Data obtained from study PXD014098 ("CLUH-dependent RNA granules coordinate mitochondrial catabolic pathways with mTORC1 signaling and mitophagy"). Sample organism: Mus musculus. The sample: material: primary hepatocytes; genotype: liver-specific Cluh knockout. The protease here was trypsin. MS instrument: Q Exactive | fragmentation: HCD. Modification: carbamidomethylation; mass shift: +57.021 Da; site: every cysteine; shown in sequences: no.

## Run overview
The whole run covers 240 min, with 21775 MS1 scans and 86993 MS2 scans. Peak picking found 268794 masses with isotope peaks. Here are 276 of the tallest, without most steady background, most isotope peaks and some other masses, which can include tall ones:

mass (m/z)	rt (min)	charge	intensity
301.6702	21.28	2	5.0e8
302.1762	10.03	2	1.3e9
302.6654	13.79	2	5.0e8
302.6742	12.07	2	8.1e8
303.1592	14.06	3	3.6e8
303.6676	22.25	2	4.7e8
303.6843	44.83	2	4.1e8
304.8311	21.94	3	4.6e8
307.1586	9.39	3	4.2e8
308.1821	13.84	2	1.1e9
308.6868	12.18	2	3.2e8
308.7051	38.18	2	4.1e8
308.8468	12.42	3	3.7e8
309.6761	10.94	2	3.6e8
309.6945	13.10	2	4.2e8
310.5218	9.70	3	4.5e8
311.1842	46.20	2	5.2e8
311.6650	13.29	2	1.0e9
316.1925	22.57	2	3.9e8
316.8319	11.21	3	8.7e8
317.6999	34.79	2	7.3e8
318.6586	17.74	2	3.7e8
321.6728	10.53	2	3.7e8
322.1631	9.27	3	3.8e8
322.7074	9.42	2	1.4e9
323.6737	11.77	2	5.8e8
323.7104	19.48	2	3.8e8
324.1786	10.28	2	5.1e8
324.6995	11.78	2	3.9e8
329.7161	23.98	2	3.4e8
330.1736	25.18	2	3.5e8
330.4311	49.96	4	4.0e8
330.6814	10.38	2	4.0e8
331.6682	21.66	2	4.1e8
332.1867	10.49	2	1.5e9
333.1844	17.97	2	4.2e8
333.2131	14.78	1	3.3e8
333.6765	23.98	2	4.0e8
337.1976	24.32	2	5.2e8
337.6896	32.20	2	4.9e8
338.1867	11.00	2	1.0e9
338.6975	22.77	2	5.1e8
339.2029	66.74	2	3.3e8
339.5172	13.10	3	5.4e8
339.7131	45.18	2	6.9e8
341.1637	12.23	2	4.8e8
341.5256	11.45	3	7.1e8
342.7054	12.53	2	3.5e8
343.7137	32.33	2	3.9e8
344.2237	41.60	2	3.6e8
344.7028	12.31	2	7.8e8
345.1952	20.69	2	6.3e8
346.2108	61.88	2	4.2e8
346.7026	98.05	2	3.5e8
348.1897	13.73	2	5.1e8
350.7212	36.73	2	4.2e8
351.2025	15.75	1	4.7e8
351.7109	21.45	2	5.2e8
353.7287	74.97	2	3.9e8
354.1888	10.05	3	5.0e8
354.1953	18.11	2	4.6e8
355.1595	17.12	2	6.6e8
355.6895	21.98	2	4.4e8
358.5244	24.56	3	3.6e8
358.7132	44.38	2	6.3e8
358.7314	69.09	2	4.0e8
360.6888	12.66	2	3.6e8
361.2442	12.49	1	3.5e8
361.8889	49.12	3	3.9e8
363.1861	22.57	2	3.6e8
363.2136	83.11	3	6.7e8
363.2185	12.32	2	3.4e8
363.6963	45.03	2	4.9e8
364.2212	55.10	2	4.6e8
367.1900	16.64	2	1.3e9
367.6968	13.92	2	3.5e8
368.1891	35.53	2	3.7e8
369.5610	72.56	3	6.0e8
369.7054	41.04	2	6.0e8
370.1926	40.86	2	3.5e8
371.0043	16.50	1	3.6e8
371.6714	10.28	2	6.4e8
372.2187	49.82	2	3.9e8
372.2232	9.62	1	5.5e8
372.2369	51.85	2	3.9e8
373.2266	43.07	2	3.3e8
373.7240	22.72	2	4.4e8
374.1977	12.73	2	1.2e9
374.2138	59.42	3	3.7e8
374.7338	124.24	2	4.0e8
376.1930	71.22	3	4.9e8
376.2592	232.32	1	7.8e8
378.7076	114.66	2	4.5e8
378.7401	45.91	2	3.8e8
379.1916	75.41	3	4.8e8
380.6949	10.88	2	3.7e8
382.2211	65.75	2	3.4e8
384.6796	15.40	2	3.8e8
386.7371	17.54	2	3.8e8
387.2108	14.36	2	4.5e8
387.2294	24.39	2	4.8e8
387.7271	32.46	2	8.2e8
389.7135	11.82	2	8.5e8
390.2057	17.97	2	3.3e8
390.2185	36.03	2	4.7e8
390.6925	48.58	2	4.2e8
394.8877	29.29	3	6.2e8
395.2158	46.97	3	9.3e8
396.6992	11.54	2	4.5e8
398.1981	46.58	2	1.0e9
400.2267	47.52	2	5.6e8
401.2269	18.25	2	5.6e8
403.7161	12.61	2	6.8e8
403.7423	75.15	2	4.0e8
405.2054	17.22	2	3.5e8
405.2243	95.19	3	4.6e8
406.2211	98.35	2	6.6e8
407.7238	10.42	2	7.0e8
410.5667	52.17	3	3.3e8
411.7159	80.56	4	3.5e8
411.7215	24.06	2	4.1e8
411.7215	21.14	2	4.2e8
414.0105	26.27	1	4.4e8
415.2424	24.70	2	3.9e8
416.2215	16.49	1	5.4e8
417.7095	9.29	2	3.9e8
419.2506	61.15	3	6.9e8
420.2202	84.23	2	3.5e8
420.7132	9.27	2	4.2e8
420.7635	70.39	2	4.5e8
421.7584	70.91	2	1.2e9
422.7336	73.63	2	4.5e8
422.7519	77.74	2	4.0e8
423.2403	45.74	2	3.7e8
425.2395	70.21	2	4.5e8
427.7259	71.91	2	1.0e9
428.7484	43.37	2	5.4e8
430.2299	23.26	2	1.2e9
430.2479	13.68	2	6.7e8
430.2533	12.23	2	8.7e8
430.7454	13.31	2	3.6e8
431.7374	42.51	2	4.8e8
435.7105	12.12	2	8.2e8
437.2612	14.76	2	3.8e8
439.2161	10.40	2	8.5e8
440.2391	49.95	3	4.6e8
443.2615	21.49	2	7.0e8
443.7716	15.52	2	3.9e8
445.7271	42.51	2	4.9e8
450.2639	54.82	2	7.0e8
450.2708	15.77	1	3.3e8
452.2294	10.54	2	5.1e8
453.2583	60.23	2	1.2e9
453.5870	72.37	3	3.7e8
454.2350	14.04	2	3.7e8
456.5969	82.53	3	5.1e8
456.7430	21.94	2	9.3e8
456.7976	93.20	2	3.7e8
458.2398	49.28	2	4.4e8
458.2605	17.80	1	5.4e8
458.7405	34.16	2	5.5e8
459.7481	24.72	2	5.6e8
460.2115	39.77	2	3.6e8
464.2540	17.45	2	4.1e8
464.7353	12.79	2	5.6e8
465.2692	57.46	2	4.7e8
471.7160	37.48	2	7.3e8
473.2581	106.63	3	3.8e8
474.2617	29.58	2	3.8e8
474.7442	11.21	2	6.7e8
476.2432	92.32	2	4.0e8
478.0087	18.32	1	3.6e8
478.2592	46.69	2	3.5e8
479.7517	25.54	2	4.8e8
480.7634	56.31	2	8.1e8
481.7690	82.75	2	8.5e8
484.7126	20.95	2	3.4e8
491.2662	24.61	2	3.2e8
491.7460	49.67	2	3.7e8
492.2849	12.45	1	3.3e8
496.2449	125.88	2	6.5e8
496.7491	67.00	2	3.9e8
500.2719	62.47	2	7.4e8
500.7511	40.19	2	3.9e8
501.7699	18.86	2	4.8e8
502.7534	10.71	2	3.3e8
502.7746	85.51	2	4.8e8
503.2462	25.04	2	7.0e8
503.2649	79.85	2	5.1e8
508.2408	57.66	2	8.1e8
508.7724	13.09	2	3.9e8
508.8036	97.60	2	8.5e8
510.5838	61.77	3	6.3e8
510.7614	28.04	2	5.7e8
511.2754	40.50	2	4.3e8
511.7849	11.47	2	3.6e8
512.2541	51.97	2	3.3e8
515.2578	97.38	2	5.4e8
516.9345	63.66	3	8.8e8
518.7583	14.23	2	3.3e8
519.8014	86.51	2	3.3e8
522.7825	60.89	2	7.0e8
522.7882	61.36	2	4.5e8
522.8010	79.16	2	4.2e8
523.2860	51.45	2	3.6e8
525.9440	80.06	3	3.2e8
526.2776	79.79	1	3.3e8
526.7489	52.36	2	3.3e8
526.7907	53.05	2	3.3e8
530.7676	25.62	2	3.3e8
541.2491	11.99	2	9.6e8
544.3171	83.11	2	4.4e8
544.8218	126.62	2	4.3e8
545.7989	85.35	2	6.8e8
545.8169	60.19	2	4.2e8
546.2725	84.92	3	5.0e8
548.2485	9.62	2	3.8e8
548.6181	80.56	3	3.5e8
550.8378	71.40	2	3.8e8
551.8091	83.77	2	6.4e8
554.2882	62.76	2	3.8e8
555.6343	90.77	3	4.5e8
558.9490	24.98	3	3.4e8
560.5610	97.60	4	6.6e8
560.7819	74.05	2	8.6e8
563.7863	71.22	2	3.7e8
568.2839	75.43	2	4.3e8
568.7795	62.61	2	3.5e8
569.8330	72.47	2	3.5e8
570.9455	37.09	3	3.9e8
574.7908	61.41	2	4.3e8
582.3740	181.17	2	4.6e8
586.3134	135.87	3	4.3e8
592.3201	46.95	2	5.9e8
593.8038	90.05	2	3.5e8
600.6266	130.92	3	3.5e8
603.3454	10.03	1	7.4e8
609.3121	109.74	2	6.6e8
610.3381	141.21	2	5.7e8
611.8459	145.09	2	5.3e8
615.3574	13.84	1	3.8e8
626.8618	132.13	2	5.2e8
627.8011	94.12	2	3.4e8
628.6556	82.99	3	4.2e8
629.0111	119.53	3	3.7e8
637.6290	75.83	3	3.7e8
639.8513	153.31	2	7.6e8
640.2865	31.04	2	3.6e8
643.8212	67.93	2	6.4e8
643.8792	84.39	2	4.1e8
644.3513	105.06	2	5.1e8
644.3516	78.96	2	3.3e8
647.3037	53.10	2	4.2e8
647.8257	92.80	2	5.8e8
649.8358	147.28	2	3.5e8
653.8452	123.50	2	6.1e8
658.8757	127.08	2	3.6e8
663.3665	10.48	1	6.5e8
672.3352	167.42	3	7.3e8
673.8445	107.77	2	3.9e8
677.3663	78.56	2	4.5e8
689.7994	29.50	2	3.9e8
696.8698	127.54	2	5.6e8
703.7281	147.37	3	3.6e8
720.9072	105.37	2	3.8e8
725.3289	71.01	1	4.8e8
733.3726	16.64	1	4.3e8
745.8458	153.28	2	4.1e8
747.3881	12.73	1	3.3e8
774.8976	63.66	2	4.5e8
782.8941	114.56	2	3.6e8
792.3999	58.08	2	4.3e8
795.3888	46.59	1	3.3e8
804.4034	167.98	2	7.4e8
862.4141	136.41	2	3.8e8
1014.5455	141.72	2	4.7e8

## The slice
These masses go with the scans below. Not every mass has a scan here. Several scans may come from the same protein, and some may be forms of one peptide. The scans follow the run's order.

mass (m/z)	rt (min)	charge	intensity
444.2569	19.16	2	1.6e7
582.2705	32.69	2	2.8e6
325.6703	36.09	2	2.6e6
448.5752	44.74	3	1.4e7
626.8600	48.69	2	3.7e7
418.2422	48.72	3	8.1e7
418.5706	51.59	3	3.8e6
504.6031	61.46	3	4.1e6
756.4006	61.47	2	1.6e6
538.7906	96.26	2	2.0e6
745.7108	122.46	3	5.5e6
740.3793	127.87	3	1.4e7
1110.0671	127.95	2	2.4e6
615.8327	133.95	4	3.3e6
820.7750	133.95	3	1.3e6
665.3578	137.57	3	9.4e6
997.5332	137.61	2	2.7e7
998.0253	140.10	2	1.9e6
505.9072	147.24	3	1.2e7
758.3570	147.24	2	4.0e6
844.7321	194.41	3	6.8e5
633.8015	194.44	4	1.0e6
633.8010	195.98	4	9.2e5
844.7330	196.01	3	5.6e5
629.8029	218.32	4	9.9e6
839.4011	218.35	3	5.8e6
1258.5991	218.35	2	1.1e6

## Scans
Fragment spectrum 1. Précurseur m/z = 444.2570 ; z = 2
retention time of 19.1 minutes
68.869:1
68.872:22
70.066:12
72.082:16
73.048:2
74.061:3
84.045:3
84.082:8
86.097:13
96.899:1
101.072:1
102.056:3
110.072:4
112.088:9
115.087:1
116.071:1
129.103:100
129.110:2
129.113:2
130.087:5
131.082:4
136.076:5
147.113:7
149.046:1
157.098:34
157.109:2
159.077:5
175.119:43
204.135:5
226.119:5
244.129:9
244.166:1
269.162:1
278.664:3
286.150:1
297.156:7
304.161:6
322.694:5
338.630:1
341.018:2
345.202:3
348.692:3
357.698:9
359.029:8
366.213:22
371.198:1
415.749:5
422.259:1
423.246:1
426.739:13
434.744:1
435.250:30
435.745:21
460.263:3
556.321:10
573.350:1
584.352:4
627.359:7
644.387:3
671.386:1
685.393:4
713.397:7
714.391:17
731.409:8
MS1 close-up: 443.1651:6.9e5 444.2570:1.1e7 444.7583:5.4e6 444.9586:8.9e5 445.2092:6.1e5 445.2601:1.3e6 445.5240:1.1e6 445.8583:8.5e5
Sequence: GVSAIRER
Chance of being right: 0.99
Also possible: none close
Matched peaks: {"y1": 175.119, "y2": 304.161, "y3": 460.263, "y4": 573.350, "y5": 644.387, "y5²⁺": 322.694, "y6": 731.409, "y6²⁺": 366.213, "y7²⁺": 415.749, "b2": 157.098, "b3": 244.129, "b6": 584.352, "b7": 713.397, "y1-H2O": 157.109, "y2-H2O": 286.150, "y4-NH3": 556.321, "y4-NH3²⁺": 278.664, "y5-NH3": 627.359, "y6-NH3": 714.391, "y6-NH3²⁺": 357.698, "b3-H2O": 226.119, "b4-H2O": 297.156, "b7-NH3²⁺": 348.692, "a2": 129.103, "prec-H2O²⁺": 435.250, "prec-NH3²⁺": 435.745, "SA-CO internal": 131.082, "SA internal": 159.077, "immonium V": 72.082, "immonium E-H2O": 84.045, "immonium L/I": 86.097, "immonium E": 102.056, "immonium R-NH3": 112.088, "immonium R": 129.113}

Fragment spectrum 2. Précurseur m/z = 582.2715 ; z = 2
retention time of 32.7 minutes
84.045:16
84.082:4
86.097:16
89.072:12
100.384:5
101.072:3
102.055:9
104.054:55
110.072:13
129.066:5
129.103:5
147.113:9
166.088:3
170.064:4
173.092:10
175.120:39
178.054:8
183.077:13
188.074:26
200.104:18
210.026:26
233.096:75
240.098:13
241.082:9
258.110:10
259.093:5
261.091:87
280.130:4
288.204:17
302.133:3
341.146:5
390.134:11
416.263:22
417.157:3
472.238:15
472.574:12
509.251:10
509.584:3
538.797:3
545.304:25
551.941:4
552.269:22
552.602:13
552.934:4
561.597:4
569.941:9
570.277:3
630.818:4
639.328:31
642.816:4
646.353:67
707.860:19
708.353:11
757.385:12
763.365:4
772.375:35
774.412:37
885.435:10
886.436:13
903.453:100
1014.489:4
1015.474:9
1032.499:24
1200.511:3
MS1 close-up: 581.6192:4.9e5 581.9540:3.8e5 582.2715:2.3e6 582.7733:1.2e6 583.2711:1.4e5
Sequence: MEEQTQ[+0.9840]QIR
Chance of being right: 0.95
Also possible: none close
Matched peaks: {"y1": 175.120, "y2": 288.204, "y3": 416.263, "y4": 545.304, "y5": 646.353, "y6": 774.412, "y7": 903.453, "y8": 1032.499, "b2": 261.091, "b3": 390.134, "y6-NH3": 757.385, "y7-NH3": 886.436, "y8-H2O": 1014.489, "y8-NH3": 1015.474, "a2": 233.096, "EQ-H2O internal": 240.098, "EE-H2O internal": 241.082, "EQ internal": 258.110, "EE internal": 259.093, "TQ[+0.9840]QI internal": 472.238, "immonium E-H2O": 84.045, "immonium L/I": 86.097, "immonium Q": 101.072, "immonium E": 102.055, "immonium M": 104.054}

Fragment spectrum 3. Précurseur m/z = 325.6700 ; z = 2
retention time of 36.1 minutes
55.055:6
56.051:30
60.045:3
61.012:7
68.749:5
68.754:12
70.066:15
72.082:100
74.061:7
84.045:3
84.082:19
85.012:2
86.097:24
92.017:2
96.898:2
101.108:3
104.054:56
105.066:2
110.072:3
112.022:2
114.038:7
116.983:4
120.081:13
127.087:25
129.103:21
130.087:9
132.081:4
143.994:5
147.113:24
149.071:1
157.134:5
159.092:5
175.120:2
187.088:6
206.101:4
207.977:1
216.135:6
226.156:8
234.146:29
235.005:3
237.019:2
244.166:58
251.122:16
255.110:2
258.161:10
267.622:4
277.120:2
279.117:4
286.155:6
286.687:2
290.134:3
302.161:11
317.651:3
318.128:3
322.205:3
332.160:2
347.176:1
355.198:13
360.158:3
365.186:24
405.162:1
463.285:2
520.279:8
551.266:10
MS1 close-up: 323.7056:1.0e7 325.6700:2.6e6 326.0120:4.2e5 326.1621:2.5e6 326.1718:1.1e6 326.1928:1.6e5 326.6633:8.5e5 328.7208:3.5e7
Sequence: unidentified

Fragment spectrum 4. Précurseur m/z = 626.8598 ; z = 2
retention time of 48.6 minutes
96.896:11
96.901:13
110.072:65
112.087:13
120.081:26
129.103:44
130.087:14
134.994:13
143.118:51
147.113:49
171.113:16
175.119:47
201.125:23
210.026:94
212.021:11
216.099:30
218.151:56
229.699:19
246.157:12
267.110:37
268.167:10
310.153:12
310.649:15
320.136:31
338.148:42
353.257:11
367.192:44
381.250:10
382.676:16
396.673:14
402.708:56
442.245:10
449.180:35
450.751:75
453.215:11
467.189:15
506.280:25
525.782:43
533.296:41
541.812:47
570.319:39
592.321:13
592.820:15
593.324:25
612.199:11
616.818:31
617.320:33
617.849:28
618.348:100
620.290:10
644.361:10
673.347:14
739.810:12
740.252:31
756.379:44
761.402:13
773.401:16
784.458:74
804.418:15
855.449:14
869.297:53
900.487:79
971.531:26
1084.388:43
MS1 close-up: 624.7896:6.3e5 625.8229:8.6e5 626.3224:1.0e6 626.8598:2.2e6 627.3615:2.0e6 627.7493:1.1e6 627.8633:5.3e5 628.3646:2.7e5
Sequence: LGPLVEQGRQR
Chance of being right: 0.99
Also possible: none close
Matched peaks: {"y1": 175.119, "y5": 644.361, "y6": 773.401, "y9²⁺": 541.812, "y10²⁺": 570.319, "b2": 171.113, "b3": 268.167, "b4": 381.250, "y6-NH3": 756.379, "y7-NH3": 855.449, "y9-NH3²⁺": 533.296, "a2": 143.118, "a4": 353.257, "prec-NH3²⁺": 618.348, "immonium R-NH3": 112.087}

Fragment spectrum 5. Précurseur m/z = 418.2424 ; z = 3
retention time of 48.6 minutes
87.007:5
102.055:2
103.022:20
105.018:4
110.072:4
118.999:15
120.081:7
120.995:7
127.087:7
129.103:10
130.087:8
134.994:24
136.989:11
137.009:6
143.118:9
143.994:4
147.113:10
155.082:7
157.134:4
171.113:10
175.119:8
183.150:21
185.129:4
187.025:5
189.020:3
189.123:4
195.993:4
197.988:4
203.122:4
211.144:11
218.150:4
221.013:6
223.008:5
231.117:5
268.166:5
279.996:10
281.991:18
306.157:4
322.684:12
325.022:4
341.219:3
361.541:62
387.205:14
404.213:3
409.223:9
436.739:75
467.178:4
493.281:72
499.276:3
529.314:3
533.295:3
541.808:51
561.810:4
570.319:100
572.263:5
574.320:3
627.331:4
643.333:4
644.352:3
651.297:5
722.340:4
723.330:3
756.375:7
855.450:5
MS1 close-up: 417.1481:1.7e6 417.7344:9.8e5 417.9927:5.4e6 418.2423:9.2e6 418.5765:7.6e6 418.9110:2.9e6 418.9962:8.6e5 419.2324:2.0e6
The same neutral mass as scan 4, at another charge and at about the same time. Shared peaks include scan 4's b2, b3, y1, y9²⁺ and y10²⁺.
Sequence: LGPLVEQGRQR
Chance of being right: 0.99
Also possible: none close
Matched peaks: {"y1": 175.119, "y5²⁺": 322.684, "y6²⁺": 387.205, "y7²⁺": 436.739, "y8²⁺": 493.281, "y9²⁺": 541.808, "y9³⁺": 361.541, "y10²⁺": 570.319, "b2": 171.113, "b3": 268.166, "y4-NH3": 499.276, "y5-NH3": 627.331, "y6-NH3": 756.375, "y7-NH3": 855.450, "y9-NH3²⁺": 533.295, "y10-NH3²⁺": 561.810, "a2": 143.118, "GP-CO internal": 127.087, "GP internal": 155.082, "PL-CO internal": 183.150, "PL internal": 211.144, "immonium E": 102.055}

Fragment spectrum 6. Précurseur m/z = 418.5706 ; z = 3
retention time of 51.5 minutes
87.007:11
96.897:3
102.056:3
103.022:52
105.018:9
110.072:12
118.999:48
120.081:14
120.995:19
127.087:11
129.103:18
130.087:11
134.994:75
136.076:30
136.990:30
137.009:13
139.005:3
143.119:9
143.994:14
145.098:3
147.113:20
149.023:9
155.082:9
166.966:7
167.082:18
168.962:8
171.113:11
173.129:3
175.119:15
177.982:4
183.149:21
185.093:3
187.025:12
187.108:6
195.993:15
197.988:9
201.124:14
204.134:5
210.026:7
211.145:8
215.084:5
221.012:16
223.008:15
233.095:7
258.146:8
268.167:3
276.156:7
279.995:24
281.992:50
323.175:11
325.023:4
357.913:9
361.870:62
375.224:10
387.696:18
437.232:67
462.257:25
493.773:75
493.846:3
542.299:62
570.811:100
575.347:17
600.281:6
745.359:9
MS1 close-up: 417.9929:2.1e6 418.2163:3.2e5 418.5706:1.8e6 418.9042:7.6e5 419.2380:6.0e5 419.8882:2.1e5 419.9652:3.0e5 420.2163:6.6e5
Sequence: LGPLVEQ[+0.9840]GRQR
Chance of being right: 0.50
Also possible: LGPLVEQGRQ[+0.9840]R (0.50)
Positional isomers that this scan does not fully resolve.
Matched peaks (best match): {"y1": 175.119, "y5²⁺": 323.175, "y6²⁺": 387.696, "y7²⁺": 437.232, "y8²⁺": 493.773, "y9²⁺": 542.299, "y9³⁺": 361.870, "y10²⁺": 570.811, "b2": 171.113, "b3": 268.167, "a2": 143.119, "immonium E": 102.056}

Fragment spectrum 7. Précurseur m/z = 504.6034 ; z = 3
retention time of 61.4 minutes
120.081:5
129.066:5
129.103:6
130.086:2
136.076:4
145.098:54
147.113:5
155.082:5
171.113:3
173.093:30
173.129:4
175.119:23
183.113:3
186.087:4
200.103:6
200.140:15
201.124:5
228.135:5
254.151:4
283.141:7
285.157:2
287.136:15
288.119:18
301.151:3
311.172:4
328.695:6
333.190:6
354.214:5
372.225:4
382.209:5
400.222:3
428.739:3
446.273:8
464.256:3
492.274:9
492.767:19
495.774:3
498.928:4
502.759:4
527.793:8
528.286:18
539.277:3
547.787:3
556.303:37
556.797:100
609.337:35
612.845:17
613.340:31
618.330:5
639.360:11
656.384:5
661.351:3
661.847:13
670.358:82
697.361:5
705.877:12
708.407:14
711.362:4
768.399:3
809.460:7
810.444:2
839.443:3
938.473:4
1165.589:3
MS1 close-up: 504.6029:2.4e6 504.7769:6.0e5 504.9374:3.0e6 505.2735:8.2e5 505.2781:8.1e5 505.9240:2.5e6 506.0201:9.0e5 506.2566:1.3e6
Sequence: TANLGAGAAQ[+0.9840]PLRDR
Chance of being right: 0.99
Also possible: none close
Matched peaks: {"y1": 175.119, "y5": 656.384, "y5²⁺": 328.695, "y7²⁺": 428.739, "y8²⁺": 464.256, "y9²⁺": 492.767, "y11²⁺": 556.797, "y12²⁺": 613.340, "y13²⁺": 670.358, "y14²⁺": 705.877, "b2": 173.093, "b3": 287.136, "b4": 400.222, "b6": 528.286, "y5-NH3": 639.360, "y6-NH3": 768.399, "y7-NH3": 839.443, "y11-H2O²⁺": 547.787, "y13-H2O²⁺": 661.351, "y13-NH3²⁺": 661.847, "y14-NH3²⁺": 697.361, "b2-H2O": 155.082, "b4-H2O": 382.209, "a2": 145.098, "a4": 372.225, "prec-NH3³⁺": 498.928, "GA internal": 129.066, "LG internal": 171.113, "AN internal": 186.087, "AGA internal": 200.103, "NL-CO internal": 200.140, "NL internal": 228.135, "NLG internal": 285.157}

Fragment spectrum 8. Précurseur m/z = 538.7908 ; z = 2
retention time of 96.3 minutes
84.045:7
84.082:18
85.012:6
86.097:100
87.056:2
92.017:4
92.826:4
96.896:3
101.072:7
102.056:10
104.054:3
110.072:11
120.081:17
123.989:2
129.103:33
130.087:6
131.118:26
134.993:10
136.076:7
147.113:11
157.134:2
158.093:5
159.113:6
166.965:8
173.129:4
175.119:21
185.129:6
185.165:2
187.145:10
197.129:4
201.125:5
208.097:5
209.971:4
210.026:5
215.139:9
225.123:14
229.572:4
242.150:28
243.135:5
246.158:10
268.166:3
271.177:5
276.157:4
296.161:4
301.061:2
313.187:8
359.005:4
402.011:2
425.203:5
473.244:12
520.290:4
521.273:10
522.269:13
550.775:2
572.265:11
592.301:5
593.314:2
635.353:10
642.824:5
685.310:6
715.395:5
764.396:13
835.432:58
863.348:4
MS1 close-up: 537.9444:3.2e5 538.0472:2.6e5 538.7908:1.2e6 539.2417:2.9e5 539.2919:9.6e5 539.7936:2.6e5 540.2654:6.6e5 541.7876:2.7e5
Sequence: LQAEIFQ[+0.9840]AR
Chance of being right: 0.98
Also possible: none close
Matched peaks: {"y1": 175.119, "y2": 246.158, "y4": 522.269, "y5": 635.353, "y6": 764.396, "y7": 835.432, "b2": 242.150, "b3": 313.187, "y1-NH3": 158.093, "y8-H2O²⁺": 473.244, "b2-NH3": 225.123, "b3-NH3": 296.161, "b4-NH3": 425.203, "EI-CO internal": 215.139, "EI internal": 243.135, "immonium E-H2O": 84.045, "immonium L/I": 86.097, "immonium Q": 101.072, "immonium E": 102.056, "immonium F": 120.081}

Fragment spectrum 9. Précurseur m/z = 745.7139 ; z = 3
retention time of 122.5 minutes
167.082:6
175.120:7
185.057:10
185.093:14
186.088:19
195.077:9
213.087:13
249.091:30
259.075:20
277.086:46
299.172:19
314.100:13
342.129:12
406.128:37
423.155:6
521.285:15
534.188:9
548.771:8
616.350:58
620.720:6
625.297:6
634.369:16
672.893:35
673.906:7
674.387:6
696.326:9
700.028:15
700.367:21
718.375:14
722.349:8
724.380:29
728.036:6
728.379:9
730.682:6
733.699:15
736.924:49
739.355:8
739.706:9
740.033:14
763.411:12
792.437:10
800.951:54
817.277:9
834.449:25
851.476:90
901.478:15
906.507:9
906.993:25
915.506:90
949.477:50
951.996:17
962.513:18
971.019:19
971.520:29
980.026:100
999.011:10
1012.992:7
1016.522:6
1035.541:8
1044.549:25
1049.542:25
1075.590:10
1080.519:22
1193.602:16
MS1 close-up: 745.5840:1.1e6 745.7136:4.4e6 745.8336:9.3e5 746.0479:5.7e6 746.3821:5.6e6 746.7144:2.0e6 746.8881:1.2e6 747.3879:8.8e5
Sequence: M[+15.9949]EEQTQQIRLQAEIFQAR
Chance of being right: 0.99
Also possible: none close
Matched peaks: {"y1": 175.120, "y4": 521.285, "y5": 634.369, "y6": 763.411, "y7": 834.449, "y8": 962.513, "y9": 1075.590, "y10²⁺": 616.350, "y11²⁺": 672.893, "y12²⁺": 736.924, "y13²⁺": 800.951, "y14²⁺": 851.476, "y15²⁺": 915.506, "y16²⁺": 980.026, "y17²⁺": 1044.549, "b2": 277.086, "b3": 406.128, "b4": 534.188, "y13-NH3²⁺": 792.437, "y15-H2O²⁺": 906.507, "y15-NH3²⁺": 906.993, "y16-H2O²⁺": 971.019, "y16-NH3²⁺": 971.520, "y17-H2O²⁺": 1035.541, "b2-CH4SO": 213.087, "b2-H2O": 259.075, "b3-CH4SO": 342.129, "a2": 249.091, "prec-CH4SO³⁺": 724.380, "prec-H2O³⁺": 739.706, "prec-NH3³⁺": 740.033}
Another precursor seems to contribute: GQILMPNIGYGSNK, charge 2, m/z 746.39; its peaks: b2 186.088, b3 299.172, y6 625.297, y9 949.477, y10 1080.519, y11 1193.602

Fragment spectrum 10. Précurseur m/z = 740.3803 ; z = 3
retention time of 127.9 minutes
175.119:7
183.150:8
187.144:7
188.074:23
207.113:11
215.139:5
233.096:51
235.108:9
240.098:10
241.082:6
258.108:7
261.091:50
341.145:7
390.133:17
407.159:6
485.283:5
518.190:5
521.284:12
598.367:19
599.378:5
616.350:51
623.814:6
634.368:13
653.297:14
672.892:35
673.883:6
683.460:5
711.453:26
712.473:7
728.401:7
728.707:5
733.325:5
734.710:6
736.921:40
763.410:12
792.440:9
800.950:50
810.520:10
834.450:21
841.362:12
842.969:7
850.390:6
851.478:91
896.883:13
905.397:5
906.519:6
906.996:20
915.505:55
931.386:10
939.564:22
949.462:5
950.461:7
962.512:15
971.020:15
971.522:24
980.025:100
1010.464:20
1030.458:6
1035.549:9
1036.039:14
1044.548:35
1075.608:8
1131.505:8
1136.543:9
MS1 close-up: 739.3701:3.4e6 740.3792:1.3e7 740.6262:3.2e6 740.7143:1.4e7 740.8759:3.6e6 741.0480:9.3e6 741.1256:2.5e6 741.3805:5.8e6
Relative to scan 9, this peptide measures about 16.00 Da lighter. Recurring here: that scan's y10²⁺, y11²⁺, y12²⁺, y13²⁺, y14²⁺, y15²⁺, y16²⁺ and y17²⁺. Shifted by that mass: that scan's b2 to 261.091, b3 to 390.133, b4 to 518.190.
Sequence: MEEQTQQIRLQAEIFQAR
Chance of being right: 0.99
Also possible: none close
Matched peaks: {"y1": 175.119, "y4": 521.284, "y5": 634.368, "y6": 763.410, "y7": 834.450, "y8": 962.512, "y10²⁺": 616.350, "y11²⁺": 672.892, "y12²⁺": 736.921, "y13²⁺": 800.950, "y14²⁺": 851.478, "y15²⁺": 915.505, "y16²⁺": 980.025, "y17²⁺": 1044.548, "b2": 261.091, "b3": 390.133, "b4": 518.190, "y12-NH3²⁺": 728.401, "y13-NH3²⁺": 792.440, "y14-NH3²⁺": 842.969, "y15-NH3²⁺": 906.996, "y16-H2O²⁺": 971.020, "y17-H2O²⁺": 1035.549, "y17-NH3²⁺": 1036.039, "a2": 233.096, "prec-NH3³⁺": 734.710, "EQ-H2O internal": 240.098, "EQ internal": 258.108, "y16-H2O²⁺ 13C": 971.522}

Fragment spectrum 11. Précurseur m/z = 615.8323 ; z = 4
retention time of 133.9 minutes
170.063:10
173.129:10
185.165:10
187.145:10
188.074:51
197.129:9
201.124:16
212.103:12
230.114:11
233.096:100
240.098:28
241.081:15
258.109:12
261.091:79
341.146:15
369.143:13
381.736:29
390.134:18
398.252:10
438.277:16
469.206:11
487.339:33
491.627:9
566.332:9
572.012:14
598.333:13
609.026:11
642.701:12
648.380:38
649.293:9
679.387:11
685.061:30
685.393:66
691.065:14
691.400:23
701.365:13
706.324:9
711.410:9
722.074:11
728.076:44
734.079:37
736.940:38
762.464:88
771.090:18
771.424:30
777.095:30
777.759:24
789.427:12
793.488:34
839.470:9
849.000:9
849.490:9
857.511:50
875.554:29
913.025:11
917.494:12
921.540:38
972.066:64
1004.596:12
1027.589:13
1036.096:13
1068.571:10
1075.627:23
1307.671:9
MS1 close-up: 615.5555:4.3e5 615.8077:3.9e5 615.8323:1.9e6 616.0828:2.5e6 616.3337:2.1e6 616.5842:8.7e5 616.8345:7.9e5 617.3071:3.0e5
Against scan 10, the neutral mass is about 241.18 Da heavier. The peaks in common include that scan's b2 and b3. Shifted by that mass, divided by the ion's charge: scan 10's y4 to 762.464 (y6 here), y5 to 875.554 (y7 here), y6 to 1004.596 (y8 here), y7 to 1075.627 (y9 here), y10²⁺ to 736.940 (y12²⁺ here).
Sequence: MEEQTQQIRLQAEIFQARLK
Chance of being right: 0.99
Also possible: none close
Matched peaks: {"y4": 487.339, "y6": 762.464, "y6²⁺": 381.736, "y7": 875.554, "y7²⁺": 438.277, "y8": 1004.596, "y9": 1075.627, "y12²⁺": 736.940, "y12³⁺": 491.627, "y13²⁺": 793.488, "y14²⁺": 857.511, "y14³⁺": 572.012, "y15²⁺": 921.540, "y16²⁺": 972.066, "y16³⁺": 648.380, "y17²⁺": 1036.096, "y17³⁺": 691.065, "y18³⁺": 734.079, "y19³⁺": 777.095, "b2": 261.091, "b3": 390.134, "y14-NH3²⁺": 849.000, "y15-NH3²⁺": 913.025, "y17-NH3²⁺": 1027.589, "a2": 233.096, "QT-H2O internal": 212.103, "QT internal": 230.114, "EQ-H2O internal": 240.098, "EQ internal": 258.109, "QIR internal": 398.252, "y17³⁺ 13C": 691.400}

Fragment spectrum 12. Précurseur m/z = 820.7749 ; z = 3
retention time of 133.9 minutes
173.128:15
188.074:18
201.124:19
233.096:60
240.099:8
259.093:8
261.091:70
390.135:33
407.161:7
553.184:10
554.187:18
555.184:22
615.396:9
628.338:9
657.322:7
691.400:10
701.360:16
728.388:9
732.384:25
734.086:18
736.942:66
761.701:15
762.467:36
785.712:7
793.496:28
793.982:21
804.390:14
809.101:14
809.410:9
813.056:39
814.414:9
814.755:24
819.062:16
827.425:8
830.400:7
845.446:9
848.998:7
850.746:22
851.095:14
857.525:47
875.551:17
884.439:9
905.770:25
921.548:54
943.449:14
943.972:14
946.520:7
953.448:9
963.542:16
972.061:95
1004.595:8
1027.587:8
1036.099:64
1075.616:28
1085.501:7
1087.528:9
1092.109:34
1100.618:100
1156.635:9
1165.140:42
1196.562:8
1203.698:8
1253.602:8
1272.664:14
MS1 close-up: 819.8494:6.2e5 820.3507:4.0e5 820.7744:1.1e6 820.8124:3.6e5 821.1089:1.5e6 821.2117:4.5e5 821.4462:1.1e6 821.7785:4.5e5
The same neutral mass as scan 11, at another charge and at about the same time. The peaks in common include scan 11's y7, y8, y12²⁺, y14²⁺, y15²⁺, y16²⁺, y17²⁺ and y18³⁺.
Sequence: MEEQTQQIRLQAEIFQARLK
Chance of being right: 0.99
Also possible: none close
Matched peaks: {"y5": 615.396, "y6": 762.467, "y7": 875.551, "y8": 1004.595, "y10": 1203.698, "y12²⁺": 736.942, "y14²⁺": 857.525, "y15²⁺": 921.548, "y16²⁺": 972.061, "y17²⁺": 1036.099, "y18²⁺": 1100.618, "y18³⁺": 734.086, "y19²⁺": 1165.140, "b2": 261.091, "b3": 390.135, "y14-NH3²⁺": 848.998, "y17-NH3²⁺": 1027.587, "y18-NH3²⁺": 1092.109, "y19-NH3²⁺": 1156.635, "a2": 233.096, "EE internal": 259.093}

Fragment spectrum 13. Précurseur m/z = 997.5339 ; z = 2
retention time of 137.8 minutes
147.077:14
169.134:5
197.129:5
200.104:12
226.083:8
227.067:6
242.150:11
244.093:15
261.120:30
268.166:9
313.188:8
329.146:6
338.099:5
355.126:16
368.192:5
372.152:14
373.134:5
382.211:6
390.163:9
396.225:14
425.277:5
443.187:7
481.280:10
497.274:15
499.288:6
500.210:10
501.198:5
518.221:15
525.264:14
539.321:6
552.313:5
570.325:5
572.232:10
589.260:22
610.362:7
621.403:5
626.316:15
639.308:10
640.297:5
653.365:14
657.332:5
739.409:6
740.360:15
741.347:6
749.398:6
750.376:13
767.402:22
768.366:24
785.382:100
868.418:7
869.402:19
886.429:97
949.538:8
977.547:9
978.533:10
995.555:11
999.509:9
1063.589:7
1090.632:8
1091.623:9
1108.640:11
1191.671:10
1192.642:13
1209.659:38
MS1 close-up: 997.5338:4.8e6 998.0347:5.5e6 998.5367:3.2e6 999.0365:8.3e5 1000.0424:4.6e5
Sequence: IQASVATNPIITPVAQENQ
Chance of being right: 0.99
Also possible: none close
Matched peaks: {"y1": 147.077, "y2": 261.120, "y3": 390.163, "y4": 518.221, "y5": 589.260, "y7": 785.382, "y8": 886.429, "y9": 999.509, "y11": 1209.659, "b2": 242.150, "b3": 313.188, "b5": 499.288, "b6": 570.325, "b10": 995.555, "b11": 1108.640, "y2-NH3": 244.093, "y3-H2O": 372.152, "y3-NH3": 373.134, "y4-H2O": 500.210, "y4-NH3": 501.198, "y5-NH3": 572.232, "y8-H2O": 868.418, "y8-NH3": 869.402, "b4-H2O": 382.211, "b5-H2O": 481.280, "b6-H2O": 552.313, "b7-H2O": 653.365, "b8-H2O": 767.402, "b10-H2O": 977.547, "b10-NH3": 978.533, "b11-H2O": 1090.632, "b12-H2O": 1191.671, "PV-CO internal": 169.134, "PV internal": 197.129, "QA internal": 200.104, "PVA internal": 268.166, "AQE internal": 329.146, "PVAQ internal": 396.225, "PIIT internal": 425.277, "AQEN internal": 443.187, "PVAQE internal": 525.264, "PIITPV internal": 621.403, "PVAQEN internal": 639.308}

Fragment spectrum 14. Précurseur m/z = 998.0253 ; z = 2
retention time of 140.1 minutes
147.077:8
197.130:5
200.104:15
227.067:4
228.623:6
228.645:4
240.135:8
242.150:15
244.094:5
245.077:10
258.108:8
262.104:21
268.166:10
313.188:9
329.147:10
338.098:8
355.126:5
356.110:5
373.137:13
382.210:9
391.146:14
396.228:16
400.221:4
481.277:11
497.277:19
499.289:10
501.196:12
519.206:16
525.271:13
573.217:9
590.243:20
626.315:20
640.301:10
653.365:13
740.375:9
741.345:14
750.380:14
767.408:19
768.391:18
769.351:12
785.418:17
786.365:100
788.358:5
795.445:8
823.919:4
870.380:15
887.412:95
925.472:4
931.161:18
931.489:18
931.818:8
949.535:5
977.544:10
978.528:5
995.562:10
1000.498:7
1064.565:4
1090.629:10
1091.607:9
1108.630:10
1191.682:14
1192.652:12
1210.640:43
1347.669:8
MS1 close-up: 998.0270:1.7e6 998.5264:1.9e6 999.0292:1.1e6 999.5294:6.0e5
Compared with scan 13, this peptide measures about 0.98 Da heavier. Recurring here: scan 13's b2, b3, b5, b10, b11 and y1. Shifted by that mass: that scan's y2 to 262.104, y3 to 391.146, y4 to 519.206, y5 to 590.243, y7 to 786.365.
Sequence: IQASVATNPIITPVAQEN[+0.9840]Q
Chance of being right: 0.95
Also possible: none close
Matched peaks: {"y1": 147.077, "y2": 262.104, "y3": 391.146, "y4": 519.206, "y5": 590.243, "y7": 786.365, "y8": 887.412, "y9": 1000.498, "y11": 1210.640, "b2": 242.150, "b3": 313.188, "b4": 400.221, "b5": 499.289, "b8": 785.418, "b10": 995.562, "b11": 1108.630, "y2-H2O": 244.094, "y2-NH3": 245.077, "y3-H2O": 373.137, "y4-H2O": 501.196, "y5-NH3": 573.217, "y8-NH3": 870.380, "b4-H2O": 382.210, "b5-H2O": 481.277, "b7-H2O": 653.365, "b8-H2O": 767.408, "b8-NH3": 768.391, "b10-H2O": 977.544, "b10-NH3": 978.528, "b11-H2O": 1090.629, "b11-NH3": 1091.607, "b12-H2O": 1191.682, "b12-NH3": 1192.652, "PV internal": 197.130, "QA internal": 200.104, "QE internal": 258.108, "PVA internal": 268.166, "AQE internal": 329.147, "PVAQ internal": 396.228, "PVAQE internal": 525.271}

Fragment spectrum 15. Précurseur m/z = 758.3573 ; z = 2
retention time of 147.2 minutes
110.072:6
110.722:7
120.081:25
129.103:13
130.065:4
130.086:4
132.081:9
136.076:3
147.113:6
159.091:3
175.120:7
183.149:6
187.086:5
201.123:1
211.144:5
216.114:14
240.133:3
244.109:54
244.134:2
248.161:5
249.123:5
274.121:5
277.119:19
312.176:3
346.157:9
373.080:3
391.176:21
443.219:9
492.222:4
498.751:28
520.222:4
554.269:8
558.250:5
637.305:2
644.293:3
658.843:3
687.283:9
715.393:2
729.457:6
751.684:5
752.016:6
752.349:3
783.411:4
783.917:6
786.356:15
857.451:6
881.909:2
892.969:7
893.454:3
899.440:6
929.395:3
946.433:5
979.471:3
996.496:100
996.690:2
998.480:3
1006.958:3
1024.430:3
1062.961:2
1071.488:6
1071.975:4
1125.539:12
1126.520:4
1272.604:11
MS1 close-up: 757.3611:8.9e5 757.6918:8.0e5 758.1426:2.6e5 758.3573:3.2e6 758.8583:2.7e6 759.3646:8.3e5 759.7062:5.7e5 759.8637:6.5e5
Sequence: GWFEPIVEDMHR
Chance of being right: 0.99
Also possible: none close
Matched peaks: {"y1": 175.120, "y2": 312.176, "y3": 443.219, "y4": 558.250, "y5": 687.283, "y6": 786.356, "y7": 899.440, "y8": 996.496, "y8²⁺": 498.751, "y9": 1125.539, "y10": 1272.604, "b2": 244.109, "b3": 391.176, "b4": 520.222, "y8-NH3": 979.471, "y9-H2O²⁺": 554.269, "a2": 216.114, "a4": 492.222, "PI-CO internal": 183.149, "PI internal": 211.144, "FE-CO internal": 249.123, "FE internal": 277.119, "immonium H": 110.072, "immonium F": 120.081, "immonium W": 159.091}

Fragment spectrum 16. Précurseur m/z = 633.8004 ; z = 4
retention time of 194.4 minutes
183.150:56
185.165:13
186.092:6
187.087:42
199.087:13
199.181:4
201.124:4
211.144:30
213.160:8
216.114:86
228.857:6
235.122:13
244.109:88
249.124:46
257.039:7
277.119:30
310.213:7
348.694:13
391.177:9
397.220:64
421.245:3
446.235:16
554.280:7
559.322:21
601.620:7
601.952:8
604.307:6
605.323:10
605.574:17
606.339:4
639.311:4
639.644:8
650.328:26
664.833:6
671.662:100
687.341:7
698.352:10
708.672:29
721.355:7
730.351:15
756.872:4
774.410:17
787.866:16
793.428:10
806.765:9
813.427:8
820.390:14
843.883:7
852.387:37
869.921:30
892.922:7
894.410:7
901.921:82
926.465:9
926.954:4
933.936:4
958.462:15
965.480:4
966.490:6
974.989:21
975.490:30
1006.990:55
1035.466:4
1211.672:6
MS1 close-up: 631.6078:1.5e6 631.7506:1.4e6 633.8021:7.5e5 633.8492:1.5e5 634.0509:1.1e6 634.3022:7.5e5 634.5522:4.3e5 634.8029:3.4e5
Compared with scan 15, this peptide measures about 1016.47 Da heavier. Shared peaks include scan 15's b2 and b3. Moved by the same mass, divided by the ion's charge: that scan's y8²⁺ to 1006.990 (y16²⁺ here).
Sequence: GWFEPIVEDMHRQWANLM[+15.9949]EK
Chance of being right: 0.99
Also possible: none close
Matched peaks: {"y6": 721.355, "y10²⁺": 664.833, "y12²⁺": 787.866, "y13²⁺": 852.387, "y14²⁺": 901.921, "y14³⁺": 601.620, "y15³⁺": 639.311, "y16²⁺": 1006.990, "y16³⁺": 671.662, "b2": 244.109, "b3": 391.177, "b6": 730.351, "b8": 958.462, "y13-CH4SO²⁺": 820.390, "y14-CH4SO²⁺": 869.921, "y14-H2O²⁺": 892.922, "y16-CH4SO²⁺": 974.989, "a2": 216.114, "IV-CO internal": 185.165, "IV internal": 213.160, "FE-CO internal": 249.124, "FE internal": 277.119, "PIV internal": 310.213, "PIVED internal": 554.280, "y14³⁺ 13C": 601.952, "y15³⁺ 13C": 639.644, "y16-CH4SO²⁺ 13C": 975.490}
Another precursor seems to contribute: IPSAELRPLFSILEGDPHISSPR, charge 4, m/z 633.60; its peaks: b2 211.144, y4 446.235, y5 559.322, y7 793.428, y9 965.480, b11 1211.672

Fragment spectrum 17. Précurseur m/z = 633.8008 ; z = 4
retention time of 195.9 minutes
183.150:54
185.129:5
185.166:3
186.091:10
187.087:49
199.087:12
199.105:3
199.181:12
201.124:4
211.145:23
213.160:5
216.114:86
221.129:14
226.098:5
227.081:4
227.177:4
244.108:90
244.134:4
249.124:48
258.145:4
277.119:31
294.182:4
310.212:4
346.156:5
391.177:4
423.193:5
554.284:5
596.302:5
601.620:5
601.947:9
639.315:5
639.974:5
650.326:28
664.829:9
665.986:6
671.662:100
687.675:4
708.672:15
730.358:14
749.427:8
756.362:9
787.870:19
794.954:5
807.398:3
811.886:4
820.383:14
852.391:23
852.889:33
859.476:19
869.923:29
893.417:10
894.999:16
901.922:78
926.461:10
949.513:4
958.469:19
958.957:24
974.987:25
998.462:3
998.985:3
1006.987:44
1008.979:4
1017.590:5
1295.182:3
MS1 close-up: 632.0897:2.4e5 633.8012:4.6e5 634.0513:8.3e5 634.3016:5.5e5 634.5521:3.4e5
The same precursor as scan 16. Shared peaks include scan 16's y10²⁺, y12²⁺, y13²⁺, y14²⁺, y14³⁺, y15³⁺, y16²⁺ and y16³⁺.
Sequence: GWFEPIVEDMHRQWANLM[+15.9949]EK
Chance of being right: 0.99
Also possible: none close
Matched peaks: {"y3": 423.193, "y5": 650.326, "y9²⁺": 596.302, "y10²⁺": 664.829, "y12²⁺": 787.870, "y13²⁺": 852.391, "y14²⁺": 901.922, "y14³⁺": 601.620, "y15³⁺": 639.315, "y16²⁺": 1006.987, "y16³⁺": 671.662, "b2": 244.108, "b3": 391.177, "b6": 730.358, "b8": 958.469, "y2-H2O": 258.145, "y13-CH4SO²⁺": 820.383, "y14-CH4SO²⁺": 869.923, "y14-NH3²⁺": 893.417, "y16-CH4SO²⁺": 974.987, "y16-NH3²⁺": 998.462, "b2-H2O": 226.098, "a2": 216.114, "PI-CO internal": 183.150, "IV-CO internal": 185.166, "PI internal": 211.145, "IV internal": 213.160, "FE-CO internal": 249.124, "FE internal": 277.119, "PIV internal": 310.212, "PIVED internal": 554.284, "y13²⁺ 13C": 852.889}

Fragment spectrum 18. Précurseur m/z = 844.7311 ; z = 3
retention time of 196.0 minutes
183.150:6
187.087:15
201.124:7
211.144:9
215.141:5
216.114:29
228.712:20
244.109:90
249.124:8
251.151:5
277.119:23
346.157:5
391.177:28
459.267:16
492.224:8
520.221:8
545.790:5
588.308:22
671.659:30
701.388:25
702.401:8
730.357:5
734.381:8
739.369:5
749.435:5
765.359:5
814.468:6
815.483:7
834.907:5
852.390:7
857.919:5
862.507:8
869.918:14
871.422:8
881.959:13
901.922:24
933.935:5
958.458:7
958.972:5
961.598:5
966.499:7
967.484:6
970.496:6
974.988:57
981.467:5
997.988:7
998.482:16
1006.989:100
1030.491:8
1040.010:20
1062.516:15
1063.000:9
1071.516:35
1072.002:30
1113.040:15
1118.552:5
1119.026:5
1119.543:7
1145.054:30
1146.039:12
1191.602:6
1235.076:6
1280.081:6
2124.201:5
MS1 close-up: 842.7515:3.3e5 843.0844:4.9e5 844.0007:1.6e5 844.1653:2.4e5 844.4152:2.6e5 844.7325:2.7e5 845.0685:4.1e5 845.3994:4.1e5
The same neutral mass as scan 16, at another charge, but 2 min later. The peaks in common include scan 16's b2, b3, b6, b8, y13²⁺, y14²⁺ and y16²⁺.
Sequence: GWFEPIVEDMHRQWANLM[+15.9949]EK
Chance of being right: 0.85
Also possible: none close
Matched peaks: {"y9": 1191.602, "y13²⁺": 852.390, "y14²⁺": 901.922, "y16²⁺": 1006.989, "y17²⁺": 1071.516, "y18²⁺": 1145.054, "b2": 244.109, "b3": 391.177, "b4": 520.221, "b6": 730.357, "b8": 958.458, "y14-CH4SO²⁺": 869.918, "y16-CH4SO²⁺": 974.988, "y16-H2O²⁺": 997.988, "y16-NH3²⁺": 998.482, "y17-H2O²⁺": 1062.516, "y17-NH3²⁺": 1063.000, "a2": 216.114, "a4": 492.224, "PI-CO internal": 183.150, "PI internal": 211.144, "FE-CO internal": 249.124, "FE internal": 277.119}

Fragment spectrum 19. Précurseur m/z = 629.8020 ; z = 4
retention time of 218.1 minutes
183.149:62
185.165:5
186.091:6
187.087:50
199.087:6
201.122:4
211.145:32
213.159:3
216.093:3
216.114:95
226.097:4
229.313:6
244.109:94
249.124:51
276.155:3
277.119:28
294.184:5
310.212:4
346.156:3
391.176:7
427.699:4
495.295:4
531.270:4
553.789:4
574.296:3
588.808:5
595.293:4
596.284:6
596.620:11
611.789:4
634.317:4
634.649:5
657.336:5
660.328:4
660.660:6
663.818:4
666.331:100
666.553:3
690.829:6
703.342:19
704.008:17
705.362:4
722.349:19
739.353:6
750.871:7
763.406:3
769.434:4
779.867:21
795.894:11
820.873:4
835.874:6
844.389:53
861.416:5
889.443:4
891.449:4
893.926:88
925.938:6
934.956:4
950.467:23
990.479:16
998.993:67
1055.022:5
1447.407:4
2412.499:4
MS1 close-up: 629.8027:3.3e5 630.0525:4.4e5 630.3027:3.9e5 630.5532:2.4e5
Relative to scan 18, this peptide measures about 15.99 Da lighter. Recurring here: scan 18's b2 and b3. Moved by the same mass, divided by the ion's charge: that scan's y13²⁺ to 844.389, y14²⁺ to 893.926, y16²⁺ to 998.993.
Sequence: GWFEPIVEDMHRQWANLMEK
Chance of being right: 0.99
Also possible: none close
Matched peaks: {"y2": 276.155, "y6": 705.362, "y7": 891.449, "y11²⁺": 722.349, "y12²⁺": 779.867, "y13²⁺": 844.389, "y14²⁺": 893.926, "y14³⁺": 596.284, "y15²⁺": 950.467, "y16²⁺": 998.993, "y16³⁺": 666.331, "b2": 244.109, "b3": 391.176, "b17³⁺": 704.008, "y13-NH3²⁺": 835.874, "y16-NH3²⁺": 990.479, "b2-H2O": 226.097, "a2": 216.114, "PI-CO internal": 183.149, "IV-CO internal": 185.165, "PI internal": 211.145, "IV internal": 213.159, "FE-CO internal": 249.124, "FE internal": 277.119, "PIV internal": 310.212, "y14³⁺ 13C": 596.620}

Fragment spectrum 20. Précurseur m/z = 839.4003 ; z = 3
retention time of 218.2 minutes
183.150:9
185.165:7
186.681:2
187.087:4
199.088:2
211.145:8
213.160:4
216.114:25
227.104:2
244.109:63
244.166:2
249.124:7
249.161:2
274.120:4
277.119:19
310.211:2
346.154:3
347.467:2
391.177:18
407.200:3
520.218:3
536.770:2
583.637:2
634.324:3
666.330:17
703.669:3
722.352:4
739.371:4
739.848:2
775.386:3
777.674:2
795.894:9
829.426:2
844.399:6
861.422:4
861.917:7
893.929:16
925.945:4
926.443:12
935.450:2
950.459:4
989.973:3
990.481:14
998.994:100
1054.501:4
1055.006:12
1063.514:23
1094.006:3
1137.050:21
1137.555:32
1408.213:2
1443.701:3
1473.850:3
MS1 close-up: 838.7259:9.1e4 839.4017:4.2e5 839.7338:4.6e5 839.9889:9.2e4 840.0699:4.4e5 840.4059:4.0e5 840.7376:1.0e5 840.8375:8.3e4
Same neutral mass as scan 19, in a different charge state and at about the same time. Shared peaks include that scan's b2, b3, y11²⁺, y13²⁺, y14²⁺, y15²⁺ and y16²⁺.
Sequence: GWFEPIVEDMHRQWANLMEK
Chance of being right: 0.90
Also possible: none close
Matched peaks: {"y3": 407.200, "y5": 634.324, "y11": 1443.701, "y11²⁺": 722.352, "y13²⁺": 844.399, "y14²⁺": 893.929, "y15²⁺": 950.459, "y16²⁺": 998.994, "y17²⁺": 1063.514, "y18²⁺": 1137.050, "b2": 244.109, "b3": 391.177, "b4": 520.218, "b7": 829.426, "y16-NH3²⁺": 990.481, "y17-H2O²⁺": 1054.501, "y17-NH3²⁺": 1055.006, "a2": 216.114, "PI-CO internal": 183.150, "IV-CO internal": 185.165, "PI internal": 211.145, "IV internal": 213.160, "EP internal": 227.104, "FE-CO internal": 249.124, "FE internal": 277.119, "PIV internal": 310.211, "y18²⁺ 13C": 1137.555}

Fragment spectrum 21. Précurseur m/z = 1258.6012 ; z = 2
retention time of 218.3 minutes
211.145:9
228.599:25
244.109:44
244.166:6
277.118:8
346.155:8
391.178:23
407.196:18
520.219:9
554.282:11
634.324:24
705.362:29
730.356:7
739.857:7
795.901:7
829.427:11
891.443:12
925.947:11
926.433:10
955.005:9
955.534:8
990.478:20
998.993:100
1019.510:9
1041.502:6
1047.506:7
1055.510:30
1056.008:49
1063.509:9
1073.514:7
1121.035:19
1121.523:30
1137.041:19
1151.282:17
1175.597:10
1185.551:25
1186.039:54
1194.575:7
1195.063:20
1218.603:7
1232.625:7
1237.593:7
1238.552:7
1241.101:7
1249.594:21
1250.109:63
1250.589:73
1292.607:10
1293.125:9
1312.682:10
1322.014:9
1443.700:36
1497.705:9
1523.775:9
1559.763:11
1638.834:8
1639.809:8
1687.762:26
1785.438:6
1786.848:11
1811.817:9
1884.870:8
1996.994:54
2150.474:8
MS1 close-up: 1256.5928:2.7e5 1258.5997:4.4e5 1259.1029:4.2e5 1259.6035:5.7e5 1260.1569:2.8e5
Same neutral mass as scan 20, at another charge and at about the same time. The peaks in common include that scan's b4, b7, y3, y5, y11, y16²⁺, y17²⁺ and y18²⁺.
Sequence: GWFEPIVEDMHRQWANLMEK
Chance of being right: 0.99
Also possible: none close
Matched peaks: {"y3": 407.196, "y5": 634.324, "y6": 705.362, "y7": 891.443, "y8": 1019.510, "y9": 1175.597, "y10": 1312.682, "y11": 1443.700, "y13": 1687.762, "y14": 1786.848, "y16": 1996.994, "y16²⁺": 998.993, "y17²⁺": 1063.509, "y18²⁺": 1137.041, "b2": 244.109, "b3": 391.178, "b4": 520.219, "b6": 730.356, "b7": 829.427, "b9": 1073.514, "b12": 1497.705, "b14": 1811.817, "b17²⁺": 1055.510, "b18²⁺": 1121.035, "b19²⁺": 1185.551, "y16-NH3²⁺": 990.478, "prec-H2O²⁺": 1249.594, "PI internal": 211.145, "FE internal": 277.118, "PIVED internal": 554.282, "b17²⁺ 13C": 1056.008}

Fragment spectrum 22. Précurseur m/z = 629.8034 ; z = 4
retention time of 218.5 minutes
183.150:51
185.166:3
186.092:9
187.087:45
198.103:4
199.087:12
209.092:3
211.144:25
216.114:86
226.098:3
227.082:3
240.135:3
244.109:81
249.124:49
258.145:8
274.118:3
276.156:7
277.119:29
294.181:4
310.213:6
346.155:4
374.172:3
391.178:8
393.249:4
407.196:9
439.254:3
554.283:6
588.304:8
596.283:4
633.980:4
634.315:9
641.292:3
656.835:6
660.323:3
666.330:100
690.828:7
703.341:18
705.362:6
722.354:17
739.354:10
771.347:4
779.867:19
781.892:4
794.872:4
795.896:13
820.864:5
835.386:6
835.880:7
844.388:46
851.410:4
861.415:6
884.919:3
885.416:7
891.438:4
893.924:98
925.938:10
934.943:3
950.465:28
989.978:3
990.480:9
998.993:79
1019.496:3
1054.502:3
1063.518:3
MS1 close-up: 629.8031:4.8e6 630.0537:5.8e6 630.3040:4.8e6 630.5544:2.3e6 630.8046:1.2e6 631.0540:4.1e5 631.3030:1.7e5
The same neutral mass as scan 21, in a different charge state and at about the same time. Shared peaks include scan 21's b2, b3, y3, y6, y7, y8, y16²⁺ and y17²⁺.
Sequence: GWFEPIVEDMHRQWANLMEK
Chance of being right: 0.99
Also possible: none close
Matched peaks: {"y2": 276.156, "y3": 407.196, "y6": 705.362, "y7": 891.438, "y8": 1019.496, "y9²⁺": 588.304, "y10²⁺": 656.835, "y11²⁺": 722.354, "y12²⁺": 779.867, "y13²⁺": 844.388, "y14²⁺": 893.924, "y14³⁺": 596.283, "y15²⁺": 950.465, "y15³⁺": 633.980, "y16²⁺": 998.993, "y16³⁺": 666.330, "y17²⁺": 1063.518, "b2": 244.109, "b3": 391.178, "y2-H2O": 258.145, "y12-NH3²⁺": 771.347, "y13-H2O²⁺": 835.386, "y13-NH3²⁺": 835.880, "y14-H2O²⁺": 884.919, "y14-NH3²⁺": 885.416, "y16-H2O²⁺": 989.978, "y16-NH3²⁺": 990.480, "y17-H2O²⁺": 1054.502, "b2-H2O": 226.098, "a2": 216.114, "PI-CO internal": 183.150, "PI internal": 211.144, "FE-CO internal": 249.124, "FE internal": 277.119, "PIV internal": 310.213, "FEP internal": 374.172, "EPIV internal": 439.254, "PIVED internal": 554.283}

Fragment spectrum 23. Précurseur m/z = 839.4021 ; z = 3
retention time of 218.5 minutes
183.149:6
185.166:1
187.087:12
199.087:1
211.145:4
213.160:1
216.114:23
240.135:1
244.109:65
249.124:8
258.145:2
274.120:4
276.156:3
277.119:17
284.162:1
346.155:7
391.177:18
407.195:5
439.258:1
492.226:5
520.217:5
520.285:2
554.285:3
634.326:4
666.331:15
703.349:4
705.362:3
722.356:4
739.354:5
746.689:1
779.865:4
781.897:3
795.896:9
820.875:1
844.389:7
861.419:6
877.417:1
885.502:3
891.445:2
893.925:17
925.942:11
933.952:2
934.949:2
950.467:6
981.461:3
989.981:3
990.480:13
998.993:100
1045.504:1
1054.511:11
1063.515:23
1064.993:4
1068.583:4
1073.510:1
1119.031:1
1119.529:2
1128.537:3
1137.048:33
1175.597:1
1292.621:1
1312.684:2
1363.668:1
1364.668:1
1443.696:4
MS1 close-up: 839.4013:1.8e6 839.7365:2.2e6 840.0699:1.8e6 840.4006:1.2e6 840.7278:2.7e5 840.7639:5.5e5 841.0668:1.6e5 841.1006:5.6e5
Same neutral mass as scan 22, at another charge and at about the same time. The peaks in common include scan 22's y7, y11²⁺, y12²⁺, y13²⁺, y14²⁺, y15²⁺, y16²⁺ and y17²⁺.
Sequence: GWFEPIVEDMHRQWANLMEK
Chance of being right: 0.99
Also possible: none close
Matched peaks: {"y2": 276.156, "y3": 407.195, "y4": 520.285, "y5": 634.326, "y6": 705.362, "y7": 891.445, "y9": 1175.597, "y11": 1443.696, "y11²⁺": 722.356, "y12²⁺": 779.865, "y13²⁺": 844.389, "y14²⁺": 893.925, "y15²⁺": 950.467, "y16²⁺": 998.993, "y17²⁺": 1063.515, "y18²⁺": 1137.048, "b2": 244.109, "b3": 391.177, "b4": 520.217, "y2-H2O": 258.145, "y16-H2O²⁺": 989.981, "y16-NH3²⁺": 990.480, "y17-H2O²⁺": 1054.511, "y18-NH3²⁺": 1128.537, "a2": 216.114, "a4": 492.226, "PI-CO internal": 183.149, "IV-CO internal": 185.166, "PI internal": 211.145, "IV internal": 213.160, "FE-CO internal": 249.124, "FE internal": 277.119, "EPIV internal": 439.258, "PIVED internal": 554.285}

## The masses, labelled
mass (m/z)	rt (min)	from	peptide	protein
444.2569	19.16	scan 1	GVSAIRER	Apoe
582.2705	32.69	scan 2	MEEQTQ[+0.9840]QIR	Apoe
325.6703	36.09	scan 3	not assigned	-
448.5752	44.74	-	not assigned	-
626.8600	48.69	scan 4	LGPLVEQGRQR	Apoe
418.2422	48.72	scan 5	LGPLVEQGRQR	Apoe
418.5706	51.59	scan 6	LGPLVEQ[+0.9840]GRQR (site uncertain)	Apoe
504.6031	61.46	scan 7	TANLGAGAAQ[+0.9840]PLRDR	Apoe
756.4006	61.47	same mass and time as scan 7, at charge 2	TANLGAGAAQ[+0.9840]PLRDR	Apoe
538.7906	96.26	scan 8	LQAEIFQ[+0.9840]AR	Apoe
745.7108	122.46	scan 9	M[+15.9949]EEQTQQIRLQAEIFQAR	Apoe
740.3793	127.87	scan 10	MEEQTQQIRLQAEIFQAR	Apoe
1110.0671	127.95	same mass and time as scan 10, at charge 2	MEEQTQQIRLQAEIFQAR	Apoe
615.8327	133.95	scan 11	MEEQTQQIRLQAEIFQARLK	Apoe
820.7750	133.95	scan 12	MEEQTQQIRLQAEIFQARLK	Apoe
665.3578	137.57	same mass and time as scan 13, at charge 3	IQASVATNPIITPVAQENQ	Apoe
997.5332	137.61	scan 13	IQASVATNPIITPVAQENQ	Apoe
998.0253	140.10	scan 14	IQASVATNPIITPVAQEN[+0.9840]Q	Apoe
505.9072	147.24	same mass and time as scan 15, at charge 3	GWFEPIVEDMHR	Apoe
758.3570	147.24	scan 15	GWFEPIVEDMHR	Apoe
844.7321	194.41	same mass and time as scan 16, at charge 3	GWFEPIVEDMHRQWANLM[+15.9949]EK	Apoe
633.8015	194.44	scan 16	GWFEPIVEDMHRQWANLM[+15.9949]EK	Apoe
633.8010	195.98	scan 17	GWFEPIVEDMHRQWANLM[+15.9949]EK	Apoe
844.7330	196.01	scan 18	GWFEPIVEDMHRQWANLM[+15.9949]EK	Apoe
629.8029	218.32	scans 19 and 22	GWFEPIVEDMHRQWANLMEK	Apoe
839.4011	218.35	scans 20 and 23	GWFEPIVEDMHRQWANLMEK	Apoe
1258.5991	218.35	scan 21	GWFEPIVEDMHRQWANLMEK	Apoe

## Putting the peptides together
- Scans 1, 2, 4, 5, 6, 7, 8, 9, 10, 11, 12, 13, 14, 15, 16, 17, 18, 19, 20, 21, 22 and 23: 10 peptides of Apolipoprotein E (Apoe, P08226). These scans cover residues 183-216 and 253-311 of its 311 residues.